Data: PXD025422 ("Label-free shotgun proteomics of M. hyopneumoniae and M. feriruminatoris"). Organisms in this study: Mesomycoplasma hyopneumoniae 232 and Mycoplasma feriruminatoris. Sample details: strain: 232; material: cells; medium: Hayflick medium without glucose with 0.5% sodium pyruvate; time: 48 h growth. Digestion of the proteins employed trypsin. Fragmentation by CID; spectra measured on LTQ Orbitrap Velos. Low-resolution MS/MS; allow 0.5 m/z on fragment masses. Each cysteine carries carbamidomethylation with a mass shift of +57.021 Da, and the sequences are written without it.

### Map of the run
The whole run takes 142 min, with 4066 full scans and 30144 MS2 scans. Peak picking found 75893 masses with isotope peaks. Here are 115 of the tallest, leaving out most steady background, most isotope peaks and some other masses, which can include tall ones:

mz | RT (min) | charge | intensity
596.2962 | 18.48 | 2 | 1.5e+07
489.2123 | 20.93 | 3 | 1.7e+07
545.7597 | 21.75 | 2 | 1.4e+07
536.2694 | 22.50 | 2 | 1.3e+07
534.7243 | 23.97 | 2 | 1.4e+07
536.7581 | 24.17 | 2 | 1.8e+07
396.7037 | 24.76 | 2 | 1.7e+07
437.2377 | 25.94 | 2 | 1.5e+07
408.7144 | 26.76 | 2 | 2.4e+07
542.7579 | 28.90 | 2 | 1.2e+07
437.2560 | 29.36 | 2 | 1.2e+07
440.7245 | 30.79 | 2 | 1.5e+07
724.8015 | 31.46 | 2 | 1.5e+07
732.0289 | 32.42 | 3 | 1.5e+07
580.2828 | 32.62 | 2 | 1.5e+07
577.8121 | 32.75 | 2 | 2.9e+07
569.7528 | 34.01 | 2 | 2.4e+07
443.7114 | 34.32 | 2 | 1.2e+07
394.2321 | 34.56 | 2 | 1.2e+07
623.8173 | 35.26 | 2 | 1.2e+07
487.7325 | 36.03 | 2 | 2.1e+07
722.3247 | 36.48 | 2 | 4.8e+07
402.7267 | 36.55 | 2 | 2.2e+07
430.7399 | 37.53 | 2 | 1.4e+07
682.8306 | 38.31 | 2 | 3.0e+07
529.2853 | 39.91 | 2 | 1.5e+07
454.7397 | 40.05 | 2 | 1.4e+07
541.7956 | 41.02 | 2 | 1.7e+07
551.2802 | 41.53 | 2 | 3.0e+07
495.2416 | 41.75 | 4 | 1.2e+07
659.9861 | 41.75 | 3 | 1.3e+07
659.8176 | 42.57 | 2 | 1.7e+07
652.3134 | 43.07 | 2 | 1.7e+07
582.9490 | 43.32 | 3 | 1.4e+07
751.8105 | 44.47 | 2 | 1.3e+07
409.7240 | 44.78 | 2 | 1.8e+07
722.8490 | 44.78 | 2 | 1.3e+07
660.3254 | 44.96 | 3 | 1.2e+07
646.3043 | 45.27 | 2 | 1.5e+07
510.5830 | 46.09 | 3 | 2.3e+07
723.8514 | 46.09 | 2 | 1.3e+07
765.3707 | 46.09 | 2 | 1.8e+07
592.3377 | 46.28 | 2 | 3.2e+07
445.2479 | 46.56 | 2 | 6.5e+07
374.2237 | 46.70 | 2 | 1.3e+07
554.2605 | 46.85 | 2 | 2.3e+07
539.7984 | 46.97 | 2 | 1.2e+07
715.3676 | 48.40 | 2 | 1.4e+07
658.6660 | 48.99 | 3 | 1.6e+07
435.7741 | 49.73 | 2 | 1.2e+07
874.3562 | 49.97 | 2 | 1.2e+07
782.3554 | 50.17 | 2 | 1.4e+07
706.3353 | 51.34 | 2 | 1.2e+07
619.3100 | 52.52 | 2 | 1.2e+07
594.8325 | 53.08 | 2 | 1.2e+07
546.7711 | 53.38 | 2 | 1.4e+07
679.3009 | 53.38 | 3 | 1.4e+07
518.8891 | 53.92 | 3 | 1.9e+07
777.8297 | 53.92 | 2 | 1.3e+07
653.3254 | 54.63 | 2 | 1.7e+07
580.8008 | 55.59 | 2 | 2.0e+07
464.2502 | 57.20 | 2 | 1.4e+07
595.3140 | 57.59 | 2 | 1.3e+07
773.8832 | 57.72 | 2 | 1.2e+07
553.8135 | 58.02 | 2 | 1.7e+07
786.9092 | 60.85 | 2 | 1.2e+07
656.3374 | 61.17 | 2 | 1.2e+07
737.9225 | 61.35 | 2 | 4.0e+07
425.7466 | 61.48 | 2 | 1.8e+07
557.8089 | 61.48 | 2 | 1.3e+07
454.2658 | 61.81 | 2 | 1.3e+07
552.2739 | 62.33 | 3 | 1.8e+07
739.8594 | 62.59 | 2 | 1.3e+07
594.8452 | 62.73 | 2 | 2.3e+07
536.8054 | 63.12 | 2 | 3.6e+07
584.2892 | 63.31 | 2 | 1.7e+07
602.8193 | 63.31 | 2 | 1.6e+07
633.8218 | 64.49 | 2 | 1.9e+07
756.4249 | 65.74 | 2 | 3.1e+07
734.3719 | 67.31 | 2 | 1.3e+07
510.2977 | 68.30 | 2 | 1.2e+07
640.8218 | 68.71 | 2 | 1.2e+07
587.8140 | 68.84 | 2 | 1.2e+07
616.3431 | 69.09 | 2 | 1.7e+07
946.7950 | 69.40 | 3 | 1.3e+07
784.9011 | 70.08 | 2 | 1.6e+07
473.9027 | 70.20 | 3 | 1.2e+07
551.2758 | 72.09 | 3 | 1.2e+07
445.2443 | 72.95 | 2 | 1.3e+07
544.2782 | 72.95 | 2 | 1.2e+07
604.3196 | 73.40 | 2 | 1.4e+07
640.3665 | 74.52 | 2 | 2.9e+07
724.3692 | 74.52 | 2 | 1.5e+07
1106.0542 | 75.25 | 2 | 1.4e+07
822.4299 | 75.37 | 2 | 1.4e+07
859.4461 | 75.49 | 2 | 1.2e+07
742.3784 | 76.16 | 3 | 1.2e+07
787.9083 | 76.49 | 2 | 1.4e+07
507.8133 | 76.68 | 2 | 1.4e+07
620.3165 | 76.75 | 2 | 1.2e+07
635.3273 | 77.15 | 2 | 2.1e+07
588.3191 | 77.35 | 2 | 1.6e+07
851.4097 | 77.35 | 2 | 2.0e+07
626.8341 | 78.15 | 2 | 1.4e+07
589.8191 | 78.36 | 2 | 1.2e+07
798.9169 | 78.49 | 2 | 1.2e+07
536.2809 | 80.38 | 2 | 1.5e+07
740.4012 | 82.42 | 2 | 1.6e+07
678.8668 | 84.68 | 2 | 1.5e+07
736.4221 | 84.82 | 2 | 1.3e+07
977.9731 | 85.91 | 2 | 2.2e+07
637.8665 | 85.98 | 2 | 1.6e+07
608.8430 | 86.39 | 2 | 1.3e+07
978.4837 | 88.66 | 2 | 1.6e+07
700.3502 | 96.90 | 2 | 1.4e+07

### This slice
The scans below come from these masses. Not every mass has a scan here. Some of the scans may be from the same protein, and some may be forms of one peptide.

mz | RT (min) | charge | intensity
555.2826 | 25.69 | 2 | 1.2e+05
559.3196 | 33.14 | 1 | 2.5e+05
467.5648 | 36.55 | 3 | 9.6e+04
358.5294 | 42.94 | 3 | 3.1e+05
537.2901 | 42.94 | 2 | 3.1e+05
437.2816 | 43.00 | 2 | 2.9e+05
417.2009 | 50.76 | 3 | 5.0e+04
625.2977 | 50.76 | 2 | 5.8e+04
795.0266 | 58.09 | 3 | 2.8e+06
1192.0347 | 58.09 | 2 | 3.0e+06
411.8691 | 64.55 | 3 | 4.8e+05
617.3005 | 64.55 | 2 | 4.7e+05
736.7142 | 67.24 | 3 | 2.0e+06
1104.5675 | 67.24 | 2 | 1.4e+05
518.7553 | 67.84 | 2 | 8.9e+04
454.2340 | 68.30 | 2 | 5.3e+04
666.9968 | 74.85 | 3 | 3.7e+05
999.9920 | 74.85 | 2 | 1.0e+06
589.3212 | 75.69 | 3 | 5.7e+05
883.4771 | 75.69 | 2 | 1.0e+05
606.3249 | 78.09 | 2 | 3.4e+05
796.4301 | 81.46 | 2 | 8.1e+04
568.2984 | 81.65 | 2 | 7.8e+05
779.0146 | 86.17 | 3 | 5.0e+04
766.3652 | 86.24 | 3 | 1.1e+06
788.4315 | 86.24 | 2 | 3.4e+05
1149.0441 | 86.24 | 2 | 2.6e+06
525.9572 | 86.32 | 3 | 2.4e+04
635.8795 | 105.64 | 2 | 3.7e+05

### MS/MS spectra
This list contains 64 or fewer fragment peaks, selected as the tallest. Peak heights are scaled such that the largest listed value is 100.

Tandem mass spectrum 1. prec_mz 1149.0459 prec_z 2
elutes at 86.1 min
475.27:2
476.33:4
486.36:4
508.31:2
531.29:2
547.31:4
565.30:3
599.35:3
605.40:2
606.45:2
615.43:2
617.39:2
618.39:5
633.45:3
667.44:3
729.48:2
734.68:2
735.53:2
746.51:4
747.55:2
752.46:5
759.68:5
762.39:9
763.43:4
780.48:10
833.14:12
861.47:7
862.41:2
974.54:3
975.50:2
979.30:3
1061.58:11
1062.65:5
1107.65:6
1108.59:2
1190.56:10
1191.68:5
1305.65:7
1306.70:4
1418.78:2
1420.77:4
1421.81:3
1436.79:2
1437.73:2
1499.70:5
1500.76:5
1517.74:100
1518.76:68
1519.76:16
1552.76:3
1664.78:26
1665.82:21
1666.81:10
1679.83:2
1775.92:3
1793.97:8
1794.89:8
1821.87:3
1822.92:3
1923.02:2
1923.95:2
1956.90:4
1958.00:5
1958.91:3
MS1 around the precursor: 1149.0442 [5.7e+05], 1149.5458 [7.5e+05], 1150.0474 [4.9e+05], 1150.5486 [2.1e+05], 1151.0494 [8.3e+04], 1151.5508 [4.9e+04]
Fragment matches: 547.31 -> y5+, 618.39 -> y6+, 746.51 -> y7+, 861.47 -> y8+, 1061.58 -> y10+, 1190.56 -> y11+, 1420.77 -> y13+, 1517.74 -> y14+, 1664.78 -> y15+, 833.14 -> y15++, 1793.97 -> y16+, 1956.90 -> y17+, 633.45 -> b6+, 780.48 -> b7+, 1107.65 -> b10+, 1436.79 -> b13+, 1679.83 -> b15+, 1821.87 -> b17+, 1923.02 -> b18+, 729.48 -> y7-NH3+, 1499.70 -> y14-H2O+, 1775.92 -> y16-H2O+, 486.36 -> b5-H2O+, 615.43 -> b6-H2O+, 762.39 -> b7-H2O+, 1418.78 -> b13-H2O+, 605.40 -> a6+, 752.46 -> a7+, 747.55 -> y7+ M+1, 862.41 -> y8+ M+1, 1062.65 -> y10+ M+1, 1108.59 -> b10+ M+1, 1191.68 -> y11+ M+1, 1421.81 -> y13+ M+1, 1437.73 -> b13+ M+1, 1518.76 -> y14+ M+1, 1665.82 -> y15+ M+1, 1794.89 -> y16+ M+1, 1822.92 -> b17+ M+1, 1923.95 -> b18+ M+1, 1958.00 -> y17+ M+1
Shortlist:
1. GLGIYEFPDDESIDQAATVEK (high)

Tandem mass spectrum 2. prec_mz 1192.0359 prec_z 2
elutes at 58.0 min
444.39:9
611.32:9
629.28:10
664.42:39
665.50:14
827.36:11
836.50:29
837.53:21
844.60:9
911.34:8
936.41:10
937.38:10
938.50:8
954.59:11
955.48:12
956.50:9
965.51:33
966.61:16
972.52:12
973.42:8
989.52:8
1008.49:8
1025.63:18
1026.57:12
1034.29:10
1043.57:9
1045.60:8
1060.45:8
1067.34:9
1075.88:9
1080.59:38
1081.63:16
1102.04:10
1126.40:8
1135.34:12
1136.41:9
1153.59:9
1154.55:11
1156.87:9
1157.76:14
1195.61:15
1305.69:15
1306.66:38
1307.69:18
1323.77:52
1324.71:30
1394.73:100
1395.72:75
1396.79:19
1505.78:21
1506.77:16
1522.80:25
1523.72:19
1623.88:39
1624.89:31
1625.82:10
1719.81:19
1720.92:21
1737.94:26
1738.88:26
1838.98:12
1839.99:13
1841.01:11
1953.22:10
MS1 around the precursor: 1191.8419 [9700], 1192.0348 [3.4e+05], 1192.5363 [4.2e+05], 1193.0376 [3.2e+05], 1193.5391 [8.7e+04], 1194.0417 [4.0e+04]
Fragment matches: 444.39 -> y4+, 664.42 -> y6+, 836.50 -> y8+, 965.51 -> y9+, 1080.59 -> y10+, 1195.61 -> y11+, 1323.77 -> y12+, 1394.73 -> y13+, 1522.80 -> y14+, 1623.88 -> y15+, 1737.94 -> y16+, 1838.98 -> y17+, 1034.29 -> y19++, 1135.34 -> y21++, 989.52 -> b9+, 1060.45 -> b10+, 1719.81 -> b16+, 1305.69 -> y12-H2O+, 1306.66 -> y12-NH3+, 1505.78 -> y14-NH3+, 1126.40 -> y21-H2O++, 629.28 -> b6-NH3+, 844.60 -> b8-NH3+, 972.52 -> b9-NH3+, 1043.57 -> b10-NH3+, 665.50 -> y6+ M+1, 966.61 -> y9+ M+1, 973.42 -> b9-NH3+ M+1, 1081.63 -> y10+ M+1, 1307.69 -> y12-NH3+ M+1, 1324.71 -> y12+ M+1, 1395.72 -> y13+ M+1, 1506.77 -> y14-NH3+ M+1, 1523.72 -> y14+ M+1, 1624.89 -> y15+ M+1, 1720.92 -> b16+ M+1, 1738.88 -> y16+ M+1, 1839.99 -> y17+ M+1
Shortlist:
1. NTTNNTNTQAQDDEGDGYLALK (high)

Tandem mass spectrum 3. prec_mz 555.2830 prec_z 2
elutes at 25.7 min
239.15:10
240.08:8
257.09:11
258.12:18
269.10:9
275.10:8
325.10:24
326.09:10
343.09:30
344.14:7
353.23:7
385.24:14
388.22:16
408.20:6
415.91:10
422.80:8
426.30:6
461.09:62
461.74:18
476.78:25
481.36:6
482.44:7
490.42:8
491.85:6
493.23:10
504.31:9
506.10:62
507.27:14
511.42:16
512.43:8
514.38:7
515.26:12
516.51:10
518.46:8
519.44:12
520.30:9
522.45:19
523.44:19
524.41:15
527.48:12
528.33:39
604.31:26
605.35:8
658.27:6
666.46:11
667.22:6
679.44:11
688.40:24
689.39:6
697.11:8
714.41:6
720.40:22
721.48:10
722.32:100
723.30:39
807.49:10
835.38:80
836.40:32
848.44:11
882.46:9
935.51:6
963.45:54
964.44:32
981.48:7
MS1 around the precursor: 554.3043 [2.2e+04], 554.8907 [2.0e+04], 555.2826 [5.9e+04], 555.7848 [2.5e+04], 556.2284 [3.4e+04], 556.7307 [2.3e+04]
Fragment matches: nothing assigned
Shortlist: unassigned

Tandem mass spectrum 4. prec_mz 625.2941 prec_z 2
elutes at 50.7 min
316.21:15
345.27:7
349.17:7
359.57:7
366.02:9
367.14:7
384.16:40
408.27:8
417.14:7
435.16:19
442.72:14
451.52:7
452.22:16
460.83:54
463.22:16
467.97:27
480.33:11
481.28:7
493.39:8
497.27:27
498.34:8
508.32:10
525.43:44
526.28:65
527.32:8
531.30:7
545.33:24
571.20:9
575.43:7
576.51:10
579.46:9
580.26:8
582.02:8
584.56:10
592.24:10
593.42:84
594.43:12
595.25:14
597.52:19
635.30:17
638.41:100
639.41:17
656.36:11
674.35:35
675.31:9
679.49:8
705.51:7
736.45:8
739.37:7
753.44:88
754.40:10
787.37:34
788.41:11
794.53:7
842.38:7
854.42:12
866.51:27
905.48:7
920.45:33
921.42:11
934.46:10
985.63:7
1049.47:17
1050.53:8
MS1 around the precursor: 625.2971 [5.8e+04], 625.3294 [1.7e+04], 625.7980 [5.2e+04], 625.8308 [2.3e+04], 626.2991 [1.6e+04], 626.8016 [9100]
Fragment matches: 408.27 -> y3+, 545.33 -> y4+, 674.35 -> y5+, 787.37 -> y6+, 934.46 -> y7+, 467.97 -> y7++, 1049.47 -> y8+, 525.43 -> y8++, 582.02 -> y9++, 316.21 -> b3+, 463.22 -> b4+, 705.51 -> b6+, 842.38 -> b7+, 435.16 -> a4+, 675.31 -> y5+ M+1, 788.41 -> y6+ M+1, 1050.53 -> y8+ M+1
Shortlist:
1. SLDFIEHM(ox)NK (fairly high)

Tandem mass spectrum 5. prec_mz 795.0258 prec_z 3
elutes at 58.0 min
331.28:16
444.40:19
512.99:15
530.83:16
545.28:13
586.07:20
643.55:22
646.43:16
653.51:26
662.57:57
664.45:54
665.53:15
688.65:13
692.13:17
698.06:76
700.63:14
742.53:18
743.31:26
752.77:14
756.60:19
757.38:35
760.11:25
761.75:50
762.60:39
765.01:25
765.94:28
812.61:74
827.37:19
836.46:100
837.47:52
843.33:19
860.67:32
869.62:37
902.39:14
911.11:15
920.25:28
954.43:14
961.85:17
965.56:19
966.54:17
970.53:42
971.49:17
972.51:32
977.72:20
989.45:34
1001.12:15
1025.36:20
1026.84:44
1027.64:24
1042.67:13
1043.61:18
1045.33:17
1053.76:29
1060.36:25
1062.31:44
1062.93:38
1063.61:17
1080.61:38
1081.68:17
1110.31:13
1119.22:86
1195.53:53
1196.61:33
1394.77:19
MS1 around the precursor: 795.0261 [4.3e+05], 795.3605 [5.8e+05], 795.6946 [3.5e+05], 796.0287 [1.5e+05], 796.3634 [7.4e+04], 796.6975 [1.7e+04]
Same neutral mass as scan 2, in a different charge state and at about the same time. The peaks in common include that scan's b10+, y4+, y6+, y8+, y9+, y10+, y11+ and y13+.
Fragment matches: 331.28 -> y3+, 444.40 -> y4+, 664.45 -> y6+, 836.46 -> y8+, 965.56 -> y9+, 1080.61 -> y10+, 1195.53 -> y11+, 662.57 -> y12++, 1394.77 -> y13+, 698.06 -> y13++, 761.75 -> y14++, 812.61 -> y15++, 869.62 -> y16++, 920.25 -> y17++, 545.28 -> b5+, 989.45 -> b9+, 1060.36 -> b10+, 860.67 -> b16++, 970.53 -> b18++, 1026.84 -> b19++, 1062.31 -> b20++, 1119.22 -> b21++, 653.51 -> y12-H2O++, 911.11 -> y17-H2O++, 743.31 -> b7-NH3+, 843.33 -> b8-H2O+, 646.43 -> y6-H2O+ or b6+, 665.53 -> y6+ M+1, 837.47 -> y8+ M+1, 1081.68 -> y10+ M+1, 1196.61 -> y11+ M+1
Shortlist:
1. NTTNNTNTQAQDDEGDGYLALK (high)

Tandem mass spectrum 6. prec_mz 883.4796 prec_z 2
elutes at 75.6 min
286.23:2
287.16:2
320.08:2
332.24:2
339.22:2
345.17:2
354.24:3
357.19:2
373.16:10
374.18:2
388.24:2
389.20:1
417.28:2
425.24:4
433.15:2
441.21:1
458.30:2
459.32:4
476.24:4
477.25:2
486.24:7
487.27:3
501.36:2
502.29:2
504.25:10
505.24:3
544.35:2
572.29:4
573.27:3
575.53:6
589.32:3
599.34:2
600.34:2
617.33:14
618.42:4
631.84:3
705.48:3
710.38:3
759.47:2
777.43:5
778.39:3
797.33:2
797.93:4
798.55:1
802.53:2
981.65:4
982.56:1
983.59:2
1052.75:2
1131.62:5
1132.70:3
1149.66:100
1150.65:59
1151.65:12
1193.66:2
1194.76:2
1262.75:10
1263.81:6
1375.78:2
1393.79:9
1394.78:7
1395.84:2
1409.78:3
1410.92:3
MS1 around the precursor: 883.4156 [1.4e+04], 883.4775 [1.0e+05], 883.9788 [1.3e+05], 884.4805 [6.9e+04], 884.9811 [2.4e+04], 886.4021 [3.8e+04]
Fragment matches: 373.16 -> y3+, 710.38 -> y6+, 981.65 -> y9+, 1149.66 -> y11+, 575.53 -> y11++, 1262.75 -> y12+, 1409.78 -> y13+, 705.48 -> y13++, 286.23 -> b3+, 357.19 -> b4+, 504.25 -> b5+, 617.33 -> b6+, 1193.66 -> b12+, 1393.79 -> b14+, 1131.62 -> y11-H2O+, 599.34 -> b6-H2O+, 1375.78 -> b14-H2O+, 476.24 -> a5+, 589.32 -> a6+, 374.18 -> y3+ M+1, 505.24 -> b5+ M+1, 618.42 -> b6+ M+1, 982.56 -> y9+ M+1, 1150.65 -> y11+ M+1, 1263.81 -> y12+ M+1, 1394.78 -> b14+ M+1, 1410.92 -> y13+ M+1
Shortlist:
1. GDLAFIPAGTIHSIPEK (high)

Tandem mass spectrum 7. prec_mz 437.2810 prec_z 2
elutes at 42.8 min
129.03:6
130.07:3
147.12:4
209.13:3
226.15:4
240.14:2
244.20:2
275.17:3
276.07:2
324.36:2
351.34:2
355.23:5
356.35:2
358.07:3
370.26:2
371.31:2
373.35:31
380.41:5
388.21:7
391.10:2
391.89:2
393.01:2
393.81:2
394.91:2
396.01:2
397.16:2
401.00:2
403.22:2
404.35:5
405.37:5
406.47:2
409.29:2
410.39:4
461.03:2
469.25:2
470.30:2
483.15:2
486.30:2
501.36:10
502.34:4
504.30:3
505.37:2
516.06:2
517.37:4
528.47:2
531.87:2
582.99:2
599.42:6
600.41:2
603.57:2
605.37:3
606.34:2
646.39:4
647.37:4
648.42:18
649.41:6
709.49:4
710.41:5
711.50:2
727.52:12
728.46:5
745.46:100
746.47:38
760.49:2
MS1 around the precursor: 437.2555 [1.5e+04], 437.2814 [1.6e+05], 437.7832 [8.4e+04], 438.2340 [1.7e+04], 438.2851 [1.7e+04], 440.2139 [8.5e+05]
Fragment matches: 147.12 -> y1+, 275.17 -> y3+, 388.21 -> y4+, 501.36 -> y5+, 648.42 -> y6+, 745.46 -> y7+, 226.15 -> b2+, 486.30 -> b4+, 599.42 -> b5+, 727.52 -> b7+, 370.26 -> y4-H2O+, 209.13 -> b2-NH3+, 355.23 -> b3-H2O+, 469.25 -> b4-NH3+, 709.49 -> b7-H2O+, 710.41 -> b7-NH3+, 373.35 -> y7++ or b3+, 502.34 -> y5+ M+1, 600.41 -> b5+ M+1, 649.41 -> y6+ M+1, 711.50 -> b7-NH3+ M+1, 746.47 -> y7+ M+1
Shortlist:
1. KPFLIGAK (high)

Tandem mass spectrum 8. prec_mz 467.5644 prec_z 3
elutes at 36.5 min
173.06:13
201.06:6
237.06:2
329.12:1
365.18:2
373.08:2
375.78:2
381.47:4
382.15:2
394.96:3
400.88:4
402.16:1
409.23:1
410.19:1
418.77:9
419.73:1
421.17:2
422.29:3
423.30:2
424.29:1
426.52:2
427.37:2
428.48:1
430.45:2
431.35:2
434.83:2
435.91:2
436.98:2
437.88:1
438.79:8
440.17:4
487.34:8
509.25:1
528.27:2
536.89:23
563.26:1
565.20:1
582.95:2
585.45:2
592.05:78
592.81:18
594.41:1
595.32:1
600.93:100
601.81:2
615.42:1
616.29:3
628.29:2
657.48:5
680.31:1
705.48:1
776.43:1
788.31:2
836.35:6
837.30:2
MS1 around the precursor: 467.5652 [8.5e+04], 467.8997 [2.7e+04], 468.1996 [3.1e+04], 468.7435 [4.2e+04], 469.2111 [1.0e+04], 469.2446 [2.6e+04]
Fragment matches: 836.35 -> y7+, 418.77 -> y7++, 487.34 -> y8++, 536.89 -> y9++, 600.93 -> y10++, 400.88 -> y10+++, 657.48 -> y11++, 438.79 -> y11+++, 173.06 -> a2+, 592.05 -> b10++ or y10-H2O++, 837.30 -> y7+ M+1
Shortlist:
1. SLQVHPDDQYAK (high)

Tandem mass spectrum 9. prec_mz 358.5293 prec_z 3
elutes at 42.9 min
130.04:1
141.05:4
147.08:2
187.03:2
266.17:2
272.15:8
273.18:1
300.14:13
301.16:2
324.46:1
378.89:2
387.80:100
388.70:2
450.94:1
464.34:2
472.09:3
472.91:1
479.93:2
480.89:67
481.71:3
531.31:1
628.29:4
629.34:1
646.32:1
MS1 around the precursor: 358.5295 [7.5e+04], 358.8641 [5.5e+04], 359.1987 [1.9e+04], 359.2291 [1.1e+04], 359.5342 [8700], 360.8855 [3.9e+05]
Fragment matches: 387.80 -> y7++, 480.89 -> y8++, 300.14 -> b2+, 628.29 -> y5-H2O+, 378.89 -> y7-H2O++, 272.15 -> b5++ or a2+, 629.34 -> y5-H2O+ M+1
Shortlist:
1. IWAGDRLDK (high)

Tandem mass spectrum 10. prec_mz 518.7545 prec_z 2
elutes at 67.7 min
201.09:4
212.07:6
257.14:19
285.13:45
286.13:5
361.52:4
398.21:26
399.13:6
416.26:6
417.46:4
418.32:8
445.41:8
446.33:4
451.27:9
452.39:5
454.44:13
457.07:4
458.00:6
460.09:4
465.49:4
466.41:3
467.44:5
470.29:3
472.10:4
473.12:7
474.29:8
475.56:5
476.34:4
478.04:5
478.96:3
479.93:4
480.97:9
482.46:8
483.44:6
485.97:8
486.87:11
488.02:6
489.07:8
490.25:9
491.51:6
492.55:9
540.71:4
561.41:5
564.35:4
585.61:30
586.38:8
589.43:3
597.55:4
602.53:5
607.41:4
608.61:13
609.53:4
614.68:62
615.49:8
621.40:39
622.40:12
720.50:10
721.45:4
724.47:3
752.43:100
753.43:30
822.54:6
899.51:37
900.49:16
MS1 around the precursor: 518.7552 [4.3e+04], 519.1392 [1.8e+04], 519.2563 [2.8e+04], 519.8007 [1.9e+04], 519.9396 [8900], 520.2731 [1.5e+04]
Fragment matches: 451.27 -> y3+, 564.35 -> y4+, 621.40 -> y5+, 752.43 -> y6+, 899.51 -> y7+, 285.13 -> b2+, 416.26 -> b3+, 445.41 -> b7++, 398.21 -> b3-H2O+, 257.14 -> a2+, 399.13 -> b3-H2O+ M+1, 622.40 -> y5+ M+1, 753.43 -> y6+ M+1, 900.49 -> y7+ M+1
Shortlist:
1. HFMGLFRE (high)

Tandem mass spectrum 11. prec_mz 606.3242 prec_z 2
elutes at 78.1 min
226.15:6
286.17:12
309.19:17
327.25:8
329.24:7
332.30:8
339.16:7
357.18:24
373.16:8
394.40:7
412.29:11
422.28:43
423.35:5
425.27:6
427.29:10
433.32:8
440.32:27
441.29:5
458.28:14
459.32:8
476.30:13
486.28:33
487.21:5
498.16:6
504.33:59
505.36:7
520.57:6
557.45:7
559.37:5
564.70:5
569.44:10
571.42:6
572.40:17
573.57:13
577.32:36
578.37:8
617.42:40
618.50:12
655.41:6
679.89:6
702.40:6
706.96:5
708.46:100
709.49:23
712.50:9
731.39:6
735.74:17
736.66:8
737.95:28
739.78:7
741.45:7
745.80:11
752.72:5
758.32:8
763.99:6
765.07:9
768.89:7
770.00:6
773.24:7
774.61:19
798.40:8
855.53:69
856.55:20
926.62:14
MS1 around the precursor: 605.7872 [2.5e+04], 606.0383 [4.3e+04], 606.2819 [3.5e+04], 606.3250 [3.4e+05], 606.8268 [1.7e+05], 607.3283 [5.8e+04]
Compared with scan 6, the neutral mass is about 554.31 Da lighter. Recurring here: scan 6's b3+, b4+, b5+ and b6+. Moved by the same mass: scan 6's y9+ to 427.29 (y4+ here), y12+ to 708.46 (y7+ here), y13+ to 855.53 (y8+ here).
Fragment matches: 427.29 -> y4+, 708.46 -> y7+, 855.53 -> y8+, 926.62 -> y9+, 286.17 -> b3+, 357.18 -> b4+, 504.33 -> b5+, 617.42 -> b6+, 339.16 -> b4-H2O+, 486.28 -> b5-H2O+, 329.24 -> a4+, 476.30 -> a5+, 487.21 -> b5-H2O+ M+1, 505.36 -> b5+ M+1, 618.50 -> b6+ M+1, 709.49 -> y7+ M+1, 856.55 -> y8+ M+1
Shortlist:
1. GDLAFIPAGTIH (high)

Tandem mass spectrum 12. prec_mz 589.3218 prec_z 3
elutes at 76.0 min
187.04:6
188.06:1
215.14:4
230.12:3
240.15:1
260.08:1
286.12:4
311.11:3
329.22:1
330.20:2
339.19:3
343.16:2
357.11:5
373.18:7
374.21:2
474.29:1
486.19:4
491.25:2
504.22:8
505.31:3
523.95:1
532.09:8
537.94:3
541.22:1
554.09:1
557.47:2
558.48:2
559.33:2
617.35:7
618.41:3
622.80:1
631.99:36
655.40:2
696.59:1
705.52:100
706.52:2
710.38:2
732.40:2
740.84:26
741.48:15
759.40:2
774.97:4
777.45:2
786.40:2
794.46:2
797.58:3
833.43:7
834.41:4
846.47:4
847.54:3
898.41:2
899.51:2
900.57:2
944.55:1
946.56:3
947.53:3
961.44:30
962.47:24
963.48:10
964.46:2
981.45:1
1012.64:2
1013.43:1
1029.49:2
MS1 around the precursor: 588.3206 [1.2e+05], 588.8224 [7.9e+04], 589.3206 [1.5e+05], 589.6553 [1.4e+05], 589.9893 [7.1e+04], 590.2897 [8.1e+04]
The same neutral mass as scan 6, in a different charge state and at about the same time. Shared peaks include that scan's b3+, b4+, b5+, b6+, y3+, y6+ and y13++.
Fragment matches: 373.18 -> y3+, 187.04 -> y3++, 710.38 -> y6+, 631.99 -> y12++, 705.52 -> y13++, 740.84 -> y14++, 797.58 -> y15++, 532.09 -> y15+++, 286.12 -> b3+, 357.11 -> b4+, 504.22 -> b5+, 617.35 -> b6+, 339.19 -> b4-H2O+, 374.21 -> y3+ M+1, 505.31 -> b5+ M+1, 618.41 -> b6+ M+1
Shortlist:
1. GDLAFIPAGTIHSIPEK (high)

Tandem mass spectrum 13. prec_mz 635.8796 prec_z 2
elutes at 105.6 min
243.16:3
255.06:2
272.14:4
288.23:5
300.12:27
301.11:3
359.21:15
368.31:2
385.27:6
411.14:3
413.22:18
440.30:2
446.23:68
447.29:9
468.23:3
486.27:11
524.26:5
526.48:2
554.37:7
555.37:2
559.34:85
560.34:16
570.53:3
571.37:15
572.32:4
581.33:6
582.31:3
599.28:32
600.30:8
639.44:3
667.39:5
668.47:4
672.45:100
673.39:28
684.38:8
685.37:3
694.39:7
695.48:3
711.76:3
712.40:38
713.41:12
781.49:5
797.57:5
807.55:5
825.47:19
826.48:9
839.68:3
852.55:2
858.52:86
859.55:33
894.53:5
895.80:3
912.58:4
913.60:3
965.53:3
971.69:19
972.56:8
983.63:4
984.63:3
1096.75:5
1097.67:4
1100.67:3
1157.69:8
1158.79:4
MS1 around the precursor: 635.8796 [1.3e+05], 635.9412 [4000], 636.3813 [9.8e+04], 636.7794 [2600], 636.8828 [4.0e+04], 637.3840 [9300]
Fragment matches: 288.23 -> y2+, 359.21 -> y3+, 446.23 -> y4+, 559.34 -> y5+, 672.45 -> y6+, 858.52 -> y7+, 971.69 -> y8+, 486.27 -> y8++, 1100.67 -> y9+, 1157.69 -> y10+, 300.12 -> b3+, 413.22 -> b4+, 599.28 -> b5+, 712.40 -> b6+, 825.47 -> b7+, 912.58 -> b8+, 983.63 -> b9+, 1096.75 -> b10+, 581.33 -> b5-H2O+, 694.39 -> b6-H2O+, 807.55 -> b7-H2O+, 894.53 -> b8-H2O+, 965.53 -> b9-H2O+, 272.14 -> a3+, 385.27 -> a4+, 684.38 -> a6+, 447.29 -> y4+ M+1, 560.34 -> y5+ M+1, 582.31 -> b5-H2O+ M+1, 600.30 -> b5+ M+1, 673.39 -> y6+ M+1, 695.48 -> b6-H2O+ M+1, 713.41 -> b6+ M+1, 826.48 -> b7+ M+1, 859.55 -> y7+ M+1, 913.60 -> b8+ M+1, 972.56 -> y8+ M+1, 984.63 -> b9+ M+1, 1097.67 -> b10+ M+1, 1158.79 -> y10+ M+1
Shortlist:
1. IGELWLISAIR (high)

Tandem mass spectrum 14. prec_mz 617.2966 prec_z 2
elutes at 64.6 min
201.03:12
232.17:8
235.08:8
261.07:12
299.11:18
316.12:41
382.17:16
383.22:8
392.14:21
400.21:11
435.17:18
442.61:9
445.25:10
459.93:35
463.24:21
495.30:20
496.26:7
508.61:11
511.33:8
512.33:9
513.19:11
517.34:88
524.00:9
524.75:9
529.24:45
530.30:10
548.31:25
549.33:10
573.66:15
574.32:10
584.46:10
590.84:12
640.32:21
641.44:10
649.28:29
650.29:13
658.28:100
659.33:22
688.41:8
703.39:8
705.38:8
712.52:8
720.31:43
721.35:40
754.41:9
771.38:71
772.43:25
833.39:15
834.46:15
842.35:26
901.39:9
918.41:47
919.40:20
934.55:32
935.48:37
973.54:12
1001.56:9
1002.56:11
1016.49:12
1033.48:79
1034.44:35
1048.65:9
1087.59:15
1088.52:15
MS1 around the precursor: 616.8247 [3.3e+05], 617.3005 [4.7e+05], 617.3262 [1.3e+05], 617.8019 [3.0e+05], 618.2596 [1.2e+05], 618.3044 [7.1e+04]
Compared with scan 4, this peptide measures about 15.99 Da lighter. Shared peaks include scan 4's b3+, b4+, b6+ and b7+. Moved by the same mass: scan 4's y3+ to 392.14, y4+ to 529.24, y5+ to 658.28, y6+ to 771.38, y7+ to 918.41.
Fragment matches: 261.07 -> y2+, 392.14 -> y3+, 529.24 -> y4+, 658.28 -> y5+, 771.38 -> y6+, 918.41 -> y7+, 459.93 -> y7++, 1033.48 -> y8+, 517.34 -> y8++, 201.03 -> b2+, 316.12 -> b3+, 463.24 -> b4+, 705.38 -> b6+, 842.35 -> b7+, 973.54 -> b8+, 1087.59 -> b9+, 511.33 -> y4-H2O+, 640.32 -> y5-H2O+, 901.39 -> y7-NH3+, 445.25 -> b4-H2O+, 435.17 -> a4+, 548.31 -> a5+, 530.30 -> y4+ M+1, 641.44 -> y5-H2O+ M+1, 659.33 -> y5+ M+1, 772.43 -> y6+ M+1, 919.40 -> y7+ M+1, 1034.44 -> y8+ M+1
Shortlist:
1. SLDFIEHMNK (fairly high)

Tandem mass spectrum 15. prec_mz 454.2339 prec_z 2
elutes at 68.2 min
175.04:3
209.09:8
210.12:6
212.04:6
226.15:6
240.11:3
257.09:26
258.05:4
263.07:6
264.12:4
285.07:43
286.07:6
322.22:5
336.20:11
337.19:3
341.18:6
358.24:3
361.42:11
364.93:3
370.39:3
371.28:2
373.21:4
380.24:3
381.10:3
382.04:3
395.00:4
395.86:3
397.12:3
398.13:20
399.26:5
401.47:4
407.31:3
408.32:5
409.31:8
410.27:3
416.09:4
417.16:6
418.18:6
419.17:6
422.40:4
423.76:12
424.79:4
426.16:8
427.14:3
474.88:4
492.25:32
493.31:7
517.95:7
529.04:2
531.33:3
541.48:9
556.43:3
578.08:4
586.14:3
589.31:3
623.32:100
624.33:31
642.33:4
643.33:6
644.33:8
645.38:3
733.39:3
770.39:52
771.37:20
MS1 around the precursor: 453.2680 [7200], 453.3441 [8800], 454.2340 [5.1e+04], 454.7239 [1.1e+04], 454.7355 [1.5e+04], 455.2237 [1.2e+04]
Relative to scan 10, this peptide measures about 129.04 Da lighter. Recurring here: scan 10's b2+ and b3+. Moved by the same mass: scan 10's y3+ to 322.22 (y2+ here), y5+ to 492.25 (y4+ here), y6+ to 623.32 (y5+ here), y7+ to 770.39 (y6+ here).
Fragment matches: 175.04 -> y1+, 322.22 -> y2+, 492.25 -> y4+, 623.32 -> y5+, 770.39 -> y6+, 285.07 -> b2+, 416.09 -> b3+, 586.14 -> b5+, 733.39 -> b6+, 398.13 -> b3-H2O+, 257.09 -> a2+, 399.26 -> b3-H2O+ M+1, 493.31 -> y4+ M+1, 624.33 -> y5+ M+1, 771.37 -> y6+ M+1
Shortlist:
1. HFMGLFR (medium)

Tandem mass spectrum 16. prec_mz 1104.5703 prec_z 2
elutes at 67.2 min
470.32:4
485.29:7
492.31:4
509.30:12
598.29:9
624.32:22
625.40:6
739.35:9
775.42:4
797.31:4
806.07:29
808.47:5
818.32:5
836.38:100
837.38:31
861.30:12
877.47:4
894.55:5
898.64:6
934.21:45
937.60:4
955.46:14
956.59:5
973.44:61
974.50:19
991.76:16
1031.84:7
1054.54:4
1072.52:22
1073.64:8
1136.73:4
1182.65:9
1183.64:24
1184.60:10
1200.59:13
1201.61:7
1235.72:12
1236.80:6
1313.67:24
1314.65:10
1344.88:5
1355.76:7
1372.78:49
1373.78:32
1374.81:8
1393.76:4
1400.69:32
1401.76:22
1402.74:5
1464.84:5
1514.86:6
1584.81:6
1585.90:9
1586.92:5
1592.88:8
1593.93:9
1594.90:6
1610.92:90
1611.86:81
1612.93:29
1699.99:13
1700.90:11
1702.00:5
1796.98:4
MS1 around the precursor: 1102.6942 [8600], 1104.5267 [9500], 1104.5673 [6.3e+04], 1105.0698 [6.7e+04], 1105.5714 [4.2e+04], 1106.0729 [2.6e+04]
Fragment matches: 509.30 -> y4+, 624.32 -> y5+, 739.35 -> y6+, 836.38 -> y7+, 973.44 -> y8+, 1072.52 -> y9+, 1200.59 -> y10+, 1313.67 -> y11+, 1400.69 -> y12+, 1610.92 -> y14+, 806.07 -> y14++, 898.64 -> y16++, 934.21 -> y17++, 991.76 -> y18++, 470.32 -> b5+, 598.29 -> b6+, 808.47 -> b8+, 1136.73 -> b11+, 1235.72 -> b12+, 1372.78 -> b13+, 1584.81 -> b15+, 1699.99 -> b16+, 492.31 -> y4-NH3+, 818.32 -> y7-H2O+, 955.46 -> y8-H2O+, 1054.54 -> y9-H2O+, 1182.65 -> y10-H2O+, 1183.64 -> y10-NH3+, 1592.88 -> y14-H2O+, 877.47 -> b9-H2O+, 1355.76 -> b13-NH3+, 1344.88 -> a13+, 625.40 -> y5+ M+1, 837.38 -> y7+ M+1, 956.59 -> y8-H2O+ M+1, 974.50 -> y8+ M+1, 1073.64 -> y9+ M+1, 1184.60 -> y10-NH3+ M+1, 1201.61 -> y10+ M+1, 1236.80 -> b12+ M+1, 1314.65 -> y11+ M+1, 1373.78 -> b13+ M+1, 1401.76 -> y12+ M+1, 1611.86 -> y14+ M+1, 1700.90 -> b16+ M+1
Shortlist:
1. IIDAGQPLSLQVHPDDQYAK (high)

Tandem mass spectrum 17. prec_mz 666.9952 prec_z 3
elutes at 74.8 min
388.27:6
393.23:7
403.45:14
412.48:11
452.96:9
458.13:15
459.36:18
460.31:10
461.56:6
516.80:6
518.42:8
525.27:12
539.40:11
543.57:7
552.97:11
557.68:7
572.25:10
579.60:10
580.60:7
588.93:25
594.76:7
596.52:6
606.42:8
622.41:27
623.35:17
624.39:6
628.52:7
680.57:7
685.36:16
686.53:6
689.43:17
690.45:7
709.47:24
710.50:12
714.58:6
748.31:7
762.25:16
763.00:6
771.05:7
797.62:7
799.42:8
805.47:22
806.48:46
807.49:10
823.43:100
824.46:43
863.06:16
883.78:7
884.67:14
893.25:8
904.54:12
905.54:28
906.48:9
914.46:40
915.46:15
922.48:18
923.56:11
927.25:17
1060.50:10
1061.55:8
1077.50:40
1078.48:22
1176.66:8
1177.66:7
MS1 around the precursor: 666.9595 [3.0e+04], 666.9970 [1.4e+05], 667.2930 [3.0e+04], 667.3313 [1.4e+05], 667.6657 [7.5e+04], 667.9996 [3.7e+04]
Fragment matches: 388.27 -> y3+, 459.36 -> y4+, 622.41 -> y5+, 709.47 -> y6+, 823.43 -> y7+, 412.48 -> y7++, 922.48 -> y8+, 543.57 -> y9++, 714.58 -> y12++, 572.25 -> b5+, 685.36 -> b6+, 799.42 -> b7+, 914.46 -> b8+, 1077.50 -> b9+, 539.40 -> b9++, 1176.66 -> b10+, 588.93 -> b10++, 689.43 -> b12++, 771.05 -> b13++, 806.48 -> b14++, 863.06 -> b15++, 927.25 -> b16++, 805.47 -> y7-H2O+, 904.54 -> y8-H2O+, 452.96 -> y8-H2O++, 1060.50 -> b9-NH3+, 458.13 -> b4+ or b8++, 686.53 -> b6+ M+1, 710.50 -> y6+ M+1, 824.46 -> y7+ M+1, 915.46 -> b8+ M+1, 923.56 -> y8+ M+1, 1061.55 -> b9-NH3+ M+1, 1078.48 -> b9+ M+1, 1177.66 -> b10+ M+1
Shortlist:
1. ITNENINDYVNSYALQK (high)

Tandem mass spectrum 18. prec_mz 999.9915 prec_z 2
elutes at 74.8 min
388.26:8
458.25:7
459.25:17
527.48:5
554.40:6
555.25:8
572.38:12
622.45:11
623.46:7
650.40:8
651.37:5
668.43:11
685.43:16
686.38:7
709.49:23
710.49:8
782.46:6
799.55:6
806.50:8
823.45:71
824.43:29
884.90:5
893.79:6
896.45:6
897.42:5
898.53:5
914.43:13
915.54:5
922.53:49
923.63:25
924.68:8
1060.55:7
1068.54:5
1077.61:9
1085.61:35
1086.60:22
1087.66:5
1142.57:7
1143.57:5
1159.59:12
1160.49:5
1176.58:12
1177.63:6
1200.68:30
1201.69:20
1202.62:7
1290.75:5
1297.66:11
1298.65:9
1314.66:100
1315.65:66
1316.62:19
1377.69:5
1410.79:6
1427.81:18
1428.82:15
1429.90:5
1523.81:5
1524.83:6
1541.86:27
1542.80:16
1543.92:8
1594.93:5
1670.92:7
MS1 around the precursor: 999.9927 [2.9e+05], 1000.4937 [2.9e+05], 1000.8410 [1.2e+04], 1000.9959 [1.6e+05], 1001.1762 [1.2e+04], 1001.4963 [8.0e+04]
Same neutral mass as scan 17, at another charge and at about the same time. Recurring here: that scan's b9+, b10+, y3+, y4+, y5+, y6+, y7+ and y8+.
Fragment matches: 388.26 -> y3+, 459.25 -> y4+, 622.45 -> y5+, 709.49 -> y6+, 823.45 -> y7+, 922.53 -> y8+, 1085.61 -> y9+, 1200.68 -> y10+, 1314.66 -> y11+, 1427.81 -> y12+, 1541.86 -> y13+, 1670.92 -> y14+, 458.25 -> b4+, 572.38 -> b5+, 685.43 -> b6+, 799.55 -> b7+, 914.43 -> b8+, 1077.61 -> b9+, 1176.58 -> b10+, 1290.75 -> b11+, 1377.69 -> b12+, 806.50 -> y7-NH3+, 1068.54 -> y9-NH3+, 1297.66 -> y11-NH3+, 1410.79 -> y12-NH3+, 1524.83 -> y13-NH3+, 554.40 -> b5-H2O+, 555.25 -> b5-NH3+, 668.43 -> b6-NH3+, 782.46 -> b7-NH3+, 896.45 -> b8-H2O+, 1060.55 -> b9-NH3+, 1159.59 -> b10-NH3+, 686.38 -> b6+ M+1, 710.49 -> y6+ M+1, 824.43 -> y7+ M+1, 915.54 -> b8+ M+1, 923.63 -> y8+ M+1, 1086.60 -> y9+ M+1, 1160.49 -> b10-NH3+ M+1, 1177.63 -> b10+ M+1, 1201.69 -> y10+ M+1, 1298.65 -> y11-NH3+ M+1, 1315.65 -> y11+ M+1, 1428.82 -> y12+ M+1, 1542.80 -> y13+ M+1
Shortlist:
1. ITNENINDYVNSYALQK (high)

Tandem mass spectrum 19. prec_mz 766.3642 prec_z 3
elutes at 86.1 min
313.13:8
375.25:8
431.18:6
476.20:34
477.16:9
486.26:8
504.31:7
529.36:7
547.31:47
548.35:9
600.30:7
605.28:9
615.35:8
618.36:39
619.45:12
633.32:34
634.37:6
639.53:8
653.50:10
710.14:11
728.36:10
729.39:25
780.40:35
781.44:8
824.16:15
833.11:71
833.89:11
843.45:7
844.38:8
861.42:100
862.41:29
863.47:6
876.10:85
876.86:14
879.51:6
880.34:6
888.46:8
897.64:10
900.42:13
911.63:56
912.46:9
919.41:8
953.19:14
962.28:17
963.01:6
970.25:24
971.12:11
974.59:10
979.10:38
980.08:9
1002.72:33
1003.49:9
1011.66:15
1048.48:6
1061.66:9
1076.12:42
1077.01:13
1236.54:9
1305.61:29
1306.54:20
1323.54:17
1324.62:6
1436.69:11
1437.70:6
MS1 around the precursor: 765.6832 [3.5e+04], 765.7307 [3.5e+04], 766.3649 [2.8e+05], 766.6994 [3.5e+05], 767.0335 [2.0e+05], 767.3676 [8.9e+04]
Same neutral mass as scan 1, in a different charge state and at about the same time. Shared peaks include scan 1's b6+, b7+, b13+, y5+, y6+, y8+, y10+ and y15++.
Fragment matches: 375.25 -> y3+, 476.20 -> y4+, 547.31 -> y5+, 618.36 -> y6+, 861.42 -> y8+, 431.18 -> y8++, 974.59 -> y9+, 1061.66 -> y10+, 1305.61 -> y12+, 833.11 -> y15++, 897.64 -> y16++, 979.10 -> y17++, 504.31 -> b5+, 633.32 -> b6+, 780.40 -> b7+, 1236.54 -> b11+, 1323.54 -> b12+, 1436.69 -> b13+, 876.10 -> b16++, 911.63 -> b17++, 962.28 -> b18++, 1011.66 -> b19++, 1076.12 -> b20++, 529.36 -> y5-H2O+, 600.30 -> y6-H2O+, 728.36 -> y7-H2O+, 729.39 -> y7-NH3+, 843.45 -> y8-H2O+, 844.38 -> y8-NH3+, 888.46 -> y16-H2O++, 486.26 -> b5-H2O+, 615.35 -> b6-H2O+, 953.19 -> b18-H2O++, 1002.72 -> b19-H2O++, 605.28 -> a6+, 653.50 -> y12++ or b12-H2O++, 477.16 -> y4+ M+1, 548.35 -> y5+ M+1, 619.45 -> y6+ M+1, 634.37 -> b6+ M+1, 781.44 -> b7+ M+1, 862.41 -> y8+ M+1, 1306.54 -> y12+ M+1, 1324.62 -> b12+ M+1, 1437.70 -> b13+ M+1
Shortlist:
1. GLGIYEFPDDESIDQAATVEK (high)

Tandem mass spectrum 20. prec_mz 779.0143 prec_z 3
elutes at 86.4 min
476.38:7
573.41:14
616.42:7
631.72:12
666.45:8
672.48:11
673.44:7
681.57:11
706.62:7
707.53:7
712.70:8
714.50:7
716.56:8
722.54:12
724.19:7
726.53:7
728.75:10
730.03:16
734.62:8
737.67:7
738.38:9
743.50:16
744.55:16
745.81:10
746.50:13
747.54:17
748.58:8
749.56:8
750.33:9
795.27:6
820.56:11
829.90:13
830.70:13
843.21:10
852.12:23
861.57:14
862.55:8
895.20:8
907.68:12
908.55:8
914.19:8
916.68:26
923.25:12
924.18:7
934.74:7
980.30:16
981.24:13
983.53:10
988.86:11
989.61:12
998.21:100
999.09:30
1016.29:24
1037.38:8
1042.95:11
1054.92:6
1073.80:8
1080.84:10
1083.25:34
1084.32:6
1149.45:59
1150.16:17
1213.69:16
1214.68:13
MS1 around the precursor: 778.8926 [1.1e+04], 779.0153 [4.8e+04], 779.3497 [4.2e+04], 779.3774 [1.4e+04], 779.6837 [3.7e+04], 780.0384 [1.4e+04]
Compared with scan 1, this peptide measures about 37.94 Da heavier. Recurring here: scan 1's y7+ and y8+. Moved by the same mass, divided by the ion's charge: scan 1's y15++ to 852.12.
Fragment matches: 746.50 -> y7+, 861.57 -> y8+, 730.03 -> y13++, 852.12 -> y15++, 916.68 -> y16++, 998.21 -> y17++, 1083.25 -> y19++, 573.41 -> b10++, 681.57 -> b12++, 795.27 -> b14++, 672.48 -> y12++ or b12-H2O++, 862.55 -> y8+ M+1
Shortlist:
1. GLGIYEFPDDESIDQAATVEK with a calcium ion in place of two protons (+37.947 Da) (unlocalised) (fairly high)

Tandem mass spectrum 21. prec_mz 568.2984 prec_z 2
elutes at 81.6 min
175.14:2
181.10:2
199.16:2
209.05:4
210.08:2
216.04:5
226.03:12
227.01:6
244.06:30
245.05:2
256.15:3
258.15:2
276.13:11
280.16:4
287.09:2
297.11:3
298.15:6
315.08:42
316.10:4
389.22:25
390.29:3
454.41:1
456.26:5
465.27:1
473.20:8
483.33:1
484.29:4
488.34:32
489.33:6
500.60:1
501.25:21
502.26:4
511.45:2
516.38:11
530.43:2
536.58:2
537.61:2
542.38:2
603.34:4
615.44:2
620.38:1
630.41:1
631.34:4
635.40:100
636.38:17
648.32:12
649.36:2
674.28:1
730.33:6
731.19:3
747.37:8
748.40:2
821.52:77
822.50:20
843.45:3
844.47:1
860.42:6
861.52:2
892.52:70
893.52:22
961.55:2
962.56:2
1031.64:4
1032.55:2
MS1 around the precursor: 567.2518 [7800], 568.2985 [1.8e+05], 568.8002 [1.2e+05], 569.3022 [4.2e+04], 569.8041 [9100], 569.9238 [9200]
Fragment matches: 175.14 -> y1+, 276.13 -> y2+, 389.22 -> y3+, 488.34 -> y4+, 635.40 -> y5+, 821.52 -> y6+, 892.52 -> y7+, 244.06 -> b2+, 315.08 -> b3+, 501.25 -> b4+, 648.32 -> b5+, 747.37 -> b6+, 860.42 -> b7+, 961.55 -> b8+, 226.03 -> b2-H2O+, 297.11 -> b3-H2O+, 298.15 -> b3-NH3+, 484.29 -> b4-NH3+, 631.34 -> b5-NH3+, 730.33 -> b6-NH3+, 843.45 -> b7-NH3+, 216.04 -> a2+, 473.20 -> a4+, 390.29 -> y3+ M+1, 489.33 -> y4+ M+1, 502.26 -> b4+ M+1, 636.38 -> y5+ M+1, 649.36 -> b5+ M+1, 731.19 -> b6-NH3+ M+1, 748.40 -> b6+ M+1, 822.50 -> y6+ M+1, 844.47 -> b7-NH3+ M+1, 861.52 -> b7+ M+1, 893.52 -> y7+ M+1
Shortlist:
1. NEAWFVITR (high)

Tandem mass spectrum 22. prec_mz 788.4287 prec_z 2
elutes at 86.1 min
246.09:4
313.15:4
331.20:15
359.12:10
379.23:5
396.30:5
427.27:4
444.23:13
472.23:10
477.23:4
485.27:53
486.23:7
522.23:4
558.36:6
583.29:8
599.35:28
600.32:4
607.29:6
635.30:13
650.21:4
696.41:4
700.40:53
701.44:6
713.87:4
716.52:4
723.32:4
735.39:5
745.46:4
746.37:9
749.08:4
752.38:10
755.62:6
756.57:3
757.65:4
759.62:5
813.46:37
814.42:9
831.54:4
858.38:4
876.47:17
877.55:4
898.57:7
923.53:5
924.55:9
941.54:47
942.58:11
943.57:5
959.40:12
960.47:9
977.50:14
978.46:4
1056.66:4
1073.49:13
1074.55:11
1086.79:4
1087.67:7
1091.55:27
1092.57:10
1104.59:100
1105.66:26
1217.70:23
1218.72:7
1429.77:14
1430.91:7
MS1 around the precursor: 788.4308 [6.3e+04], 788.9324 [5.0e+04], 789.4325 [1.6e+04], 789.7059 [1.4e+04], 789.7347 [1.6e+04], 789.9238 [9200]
Fragment matches: 485.27 -> y4+, 599.35 -> y5+, 700.40 -> y6+, 813.46 -> y7+, 941.54 -> y8+, 1104.59 -> y9+, 1217.70 -> y10+, 246.09 -> b3+, 359.12 -> b4+, 472.23 -> b5+, 635.30 -> b6+, 876.47 -> b8+, 977.50 -> b9+, 1091.55 -> b10+, 1429.77 -> b13+, 923.53 -> y8-H2O+, 924.55 -> y8-NH3+, 745.46 -> b7-H2O+, 746.37 -> b7-NH3+, 858.38 -> b8-H2O+, 959.40 -> b9-H2O+, 1073.49 -> b10-H2O+, 331.20 -> a4+, 444.23 -> a5+, 607.29 -> a6+, 735.39 -> a7+, 486.23 -> y4+ M+1, 600.32 -> y5+ M+1, 701.44 -> y6+ M+1, 814.42 -> y7+ M+1, 877.55 -> b8+ M+1, 942.58 -> y8+ M+1, 978.46 -> b9+ M+1, 1092.57 -> b10+ M+1, 1105.66 -> y9+ M+1, 1218.72 -> y10+ M+1, 1430.91 -> b13+ M+1
Shortlist:
1. MGGLIYQLTNPQIK (high)

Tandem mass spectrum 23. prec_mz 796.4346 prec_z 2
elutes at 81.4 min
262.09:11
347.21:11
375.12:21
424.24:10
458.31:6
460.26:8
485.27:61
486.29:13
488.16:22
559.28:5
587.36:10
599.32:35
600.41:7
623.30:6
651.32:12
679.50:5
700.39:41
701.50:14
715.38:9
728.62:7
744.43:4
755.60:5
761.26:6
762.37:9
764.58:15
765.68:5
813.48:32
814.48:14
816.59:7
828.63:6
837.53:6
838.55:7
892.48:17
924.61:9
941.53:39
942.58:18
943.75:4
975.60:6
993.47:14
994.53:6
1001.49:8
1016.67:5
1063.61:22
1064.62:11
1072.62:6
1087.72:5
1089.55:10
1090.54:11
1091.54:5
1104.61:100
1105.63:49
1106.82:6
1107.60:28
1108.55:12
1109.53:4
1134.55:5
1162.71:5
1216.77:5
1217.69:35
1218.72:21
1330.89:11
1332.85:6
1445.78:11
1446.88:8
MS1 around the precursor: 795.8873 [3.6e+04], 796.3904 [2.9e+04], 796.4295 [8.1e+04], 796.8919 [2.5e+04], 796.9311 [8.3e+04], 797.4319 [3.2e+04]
Compared with scan 22, this peptide measures about 16.01 Da heavier. Recurring here: that scan's y4+, y5+, y6+, y7+, y8+, y9+ and y10+. Moved by the same mass: scan 22's b3+ to 262.09, b4+ to 375.12, b5+ to 488.16, b6+ to 651.32, b8+ to 892.48.
Fragment matches: 485.27 -> y4+, 599.32 -> y5+, 700.39 -> y6+, 813.48 -> y7+, 941.53 -> y8+, 1104.61 -> y9+, 1217.69 -> y10+, 1330.89 -> y11+, 262.09 -> b3+, 375.12 -> b4+, 488.16 -> b5+, 651.32 -> b6+, 892.48 -> b8+, 993.47 -> b9+, 1107.60 -> b10+, 1332.85 -> b12+, 1445.78 -> b13+, 924.61 -> y8-NH3+, 1087.72 -> y9-NH3+, 761.26 -> b7-H2O+, 762.37 -> b7-NH3+, 975.60 -> b9-H2O+, 1089.55 -> b10-H2O+, 1090.54 -> b10-NH3+, 347.21 -> a4+, 460.26 -> a5+, 623.30 -> a6+, 486.29 -> y4+ M+1, 600.41 -> y5+ M+1, 701.50 -> y6+ M+1, 814.48 -> y7+ M+1, 942.58 -> y8+ M+1, 994.53 -> b9+ M+1, 1091.54 -> b10-NH3+ M+1, 1105.63 -> y9+ M+1, 1108.55 -> b10+ M+1, 1218.72 -> y10+ M+1, 1446.88 -> b13+ M+1
Shortlist:
1. M(ox)GGLIYQLTNPQIK (fairly high)

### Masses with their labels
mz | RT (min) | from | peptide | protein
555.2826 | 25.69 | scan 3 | no label | -
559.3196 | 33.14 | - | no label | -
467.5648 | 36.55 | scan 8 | SLQVHPDDQYAK | pmi
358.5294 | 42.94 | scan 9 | IWAGDRLDK | pmi
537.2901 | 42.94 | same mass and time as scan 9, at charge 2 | IWAGDRLDK | pmi
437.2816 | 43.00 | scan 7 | KPFLIGAK | pmi
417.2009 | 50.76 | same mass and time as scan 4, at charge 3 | SLDFIEHM(ox)NK | pmi
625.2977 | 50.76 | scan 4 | SLDFIEHM(ox)NK | pmi
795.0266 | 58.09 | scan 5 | NTTNNTNTQAQDDEGDGYLALK | mhp683
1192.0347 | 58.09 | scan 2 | NTTNNTNTQAQDDEGDGYLALK | mhp683
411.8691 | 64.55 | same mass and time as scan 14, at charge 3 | SLDFIEHMNK | pmi
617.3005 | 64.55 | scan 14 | SLDFIEHMNK | pmi
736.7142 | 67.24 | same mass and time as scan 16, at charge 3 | IIDAGQPLSLQVHPDDQYAK | pmi
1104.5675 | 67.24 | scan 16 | IIDAGQPLSLQVHPDDQYAK | pmi
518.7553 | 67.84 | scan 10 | HFMGLFRE | mhp683
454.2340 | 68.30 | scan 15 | HFMGLFR (uncertain) | mhp683, if the peptide is right
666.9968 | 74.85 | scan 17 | ITNENINDYVNSYALQK | pmi
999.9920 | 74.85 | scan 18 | ITNENINDYVNSYALQK | pmi
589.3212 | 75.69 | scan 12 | GDLAFIPAGTIHSIPEK | pmi
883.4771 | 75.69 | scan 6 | GDLAFIPAGTIHSIPEK | pmi
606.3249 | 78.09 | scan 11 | GDLAFIPAGTIH | pmi
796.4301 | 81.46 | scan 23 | M(ox)GGLIYQLTNPQIK | pmi
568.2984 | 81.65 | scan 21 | NEAWFVITR | pmi
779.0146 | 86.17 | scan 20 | GLGIYEFPDDESIDQAATVEK, carrying a calcium ion in place of two protons (+37.947 Da) at an undetermined site | mhp683
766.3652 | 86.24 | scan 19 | GLGIYEFPDDESIDQAATVEK | mhp683
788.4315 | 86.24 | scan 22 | MGGLIYQLTNPQIK | pmi
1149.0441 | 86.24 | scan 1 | GLGIYEFPDDESIDQAATVEK | mhp683
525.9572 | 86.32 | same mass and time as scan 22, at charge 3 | MGGLIYQLTNPQIK | pmi
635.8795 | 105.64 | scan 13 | IGELWLISAIR | pmi

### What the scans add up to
- Scans 1, 2, 5, 10, 19 and 20: 3 peptides of PB1 domain-containing protein (mhp683, Q5ZZM4, Mesomycoplasma hyopneumoniae). These scans cover residues 1138-1180 and 1187-1194 of its 1194 residues. Scan 15 may belong here too.
- Scans 4, 6, 7, 8, 9, 11, 12, 13, 14, 16, 17, 18, 21, 22 and 23: 11 peptides of Mannnose-6 phosphate isomerase (pmi, Q600G3, Mesomycoplasma hyopneumoniae). These scans cover residues 6-19, 22-30, 38-48, 85-104, 113-121 and 124-175 of its 310 residues.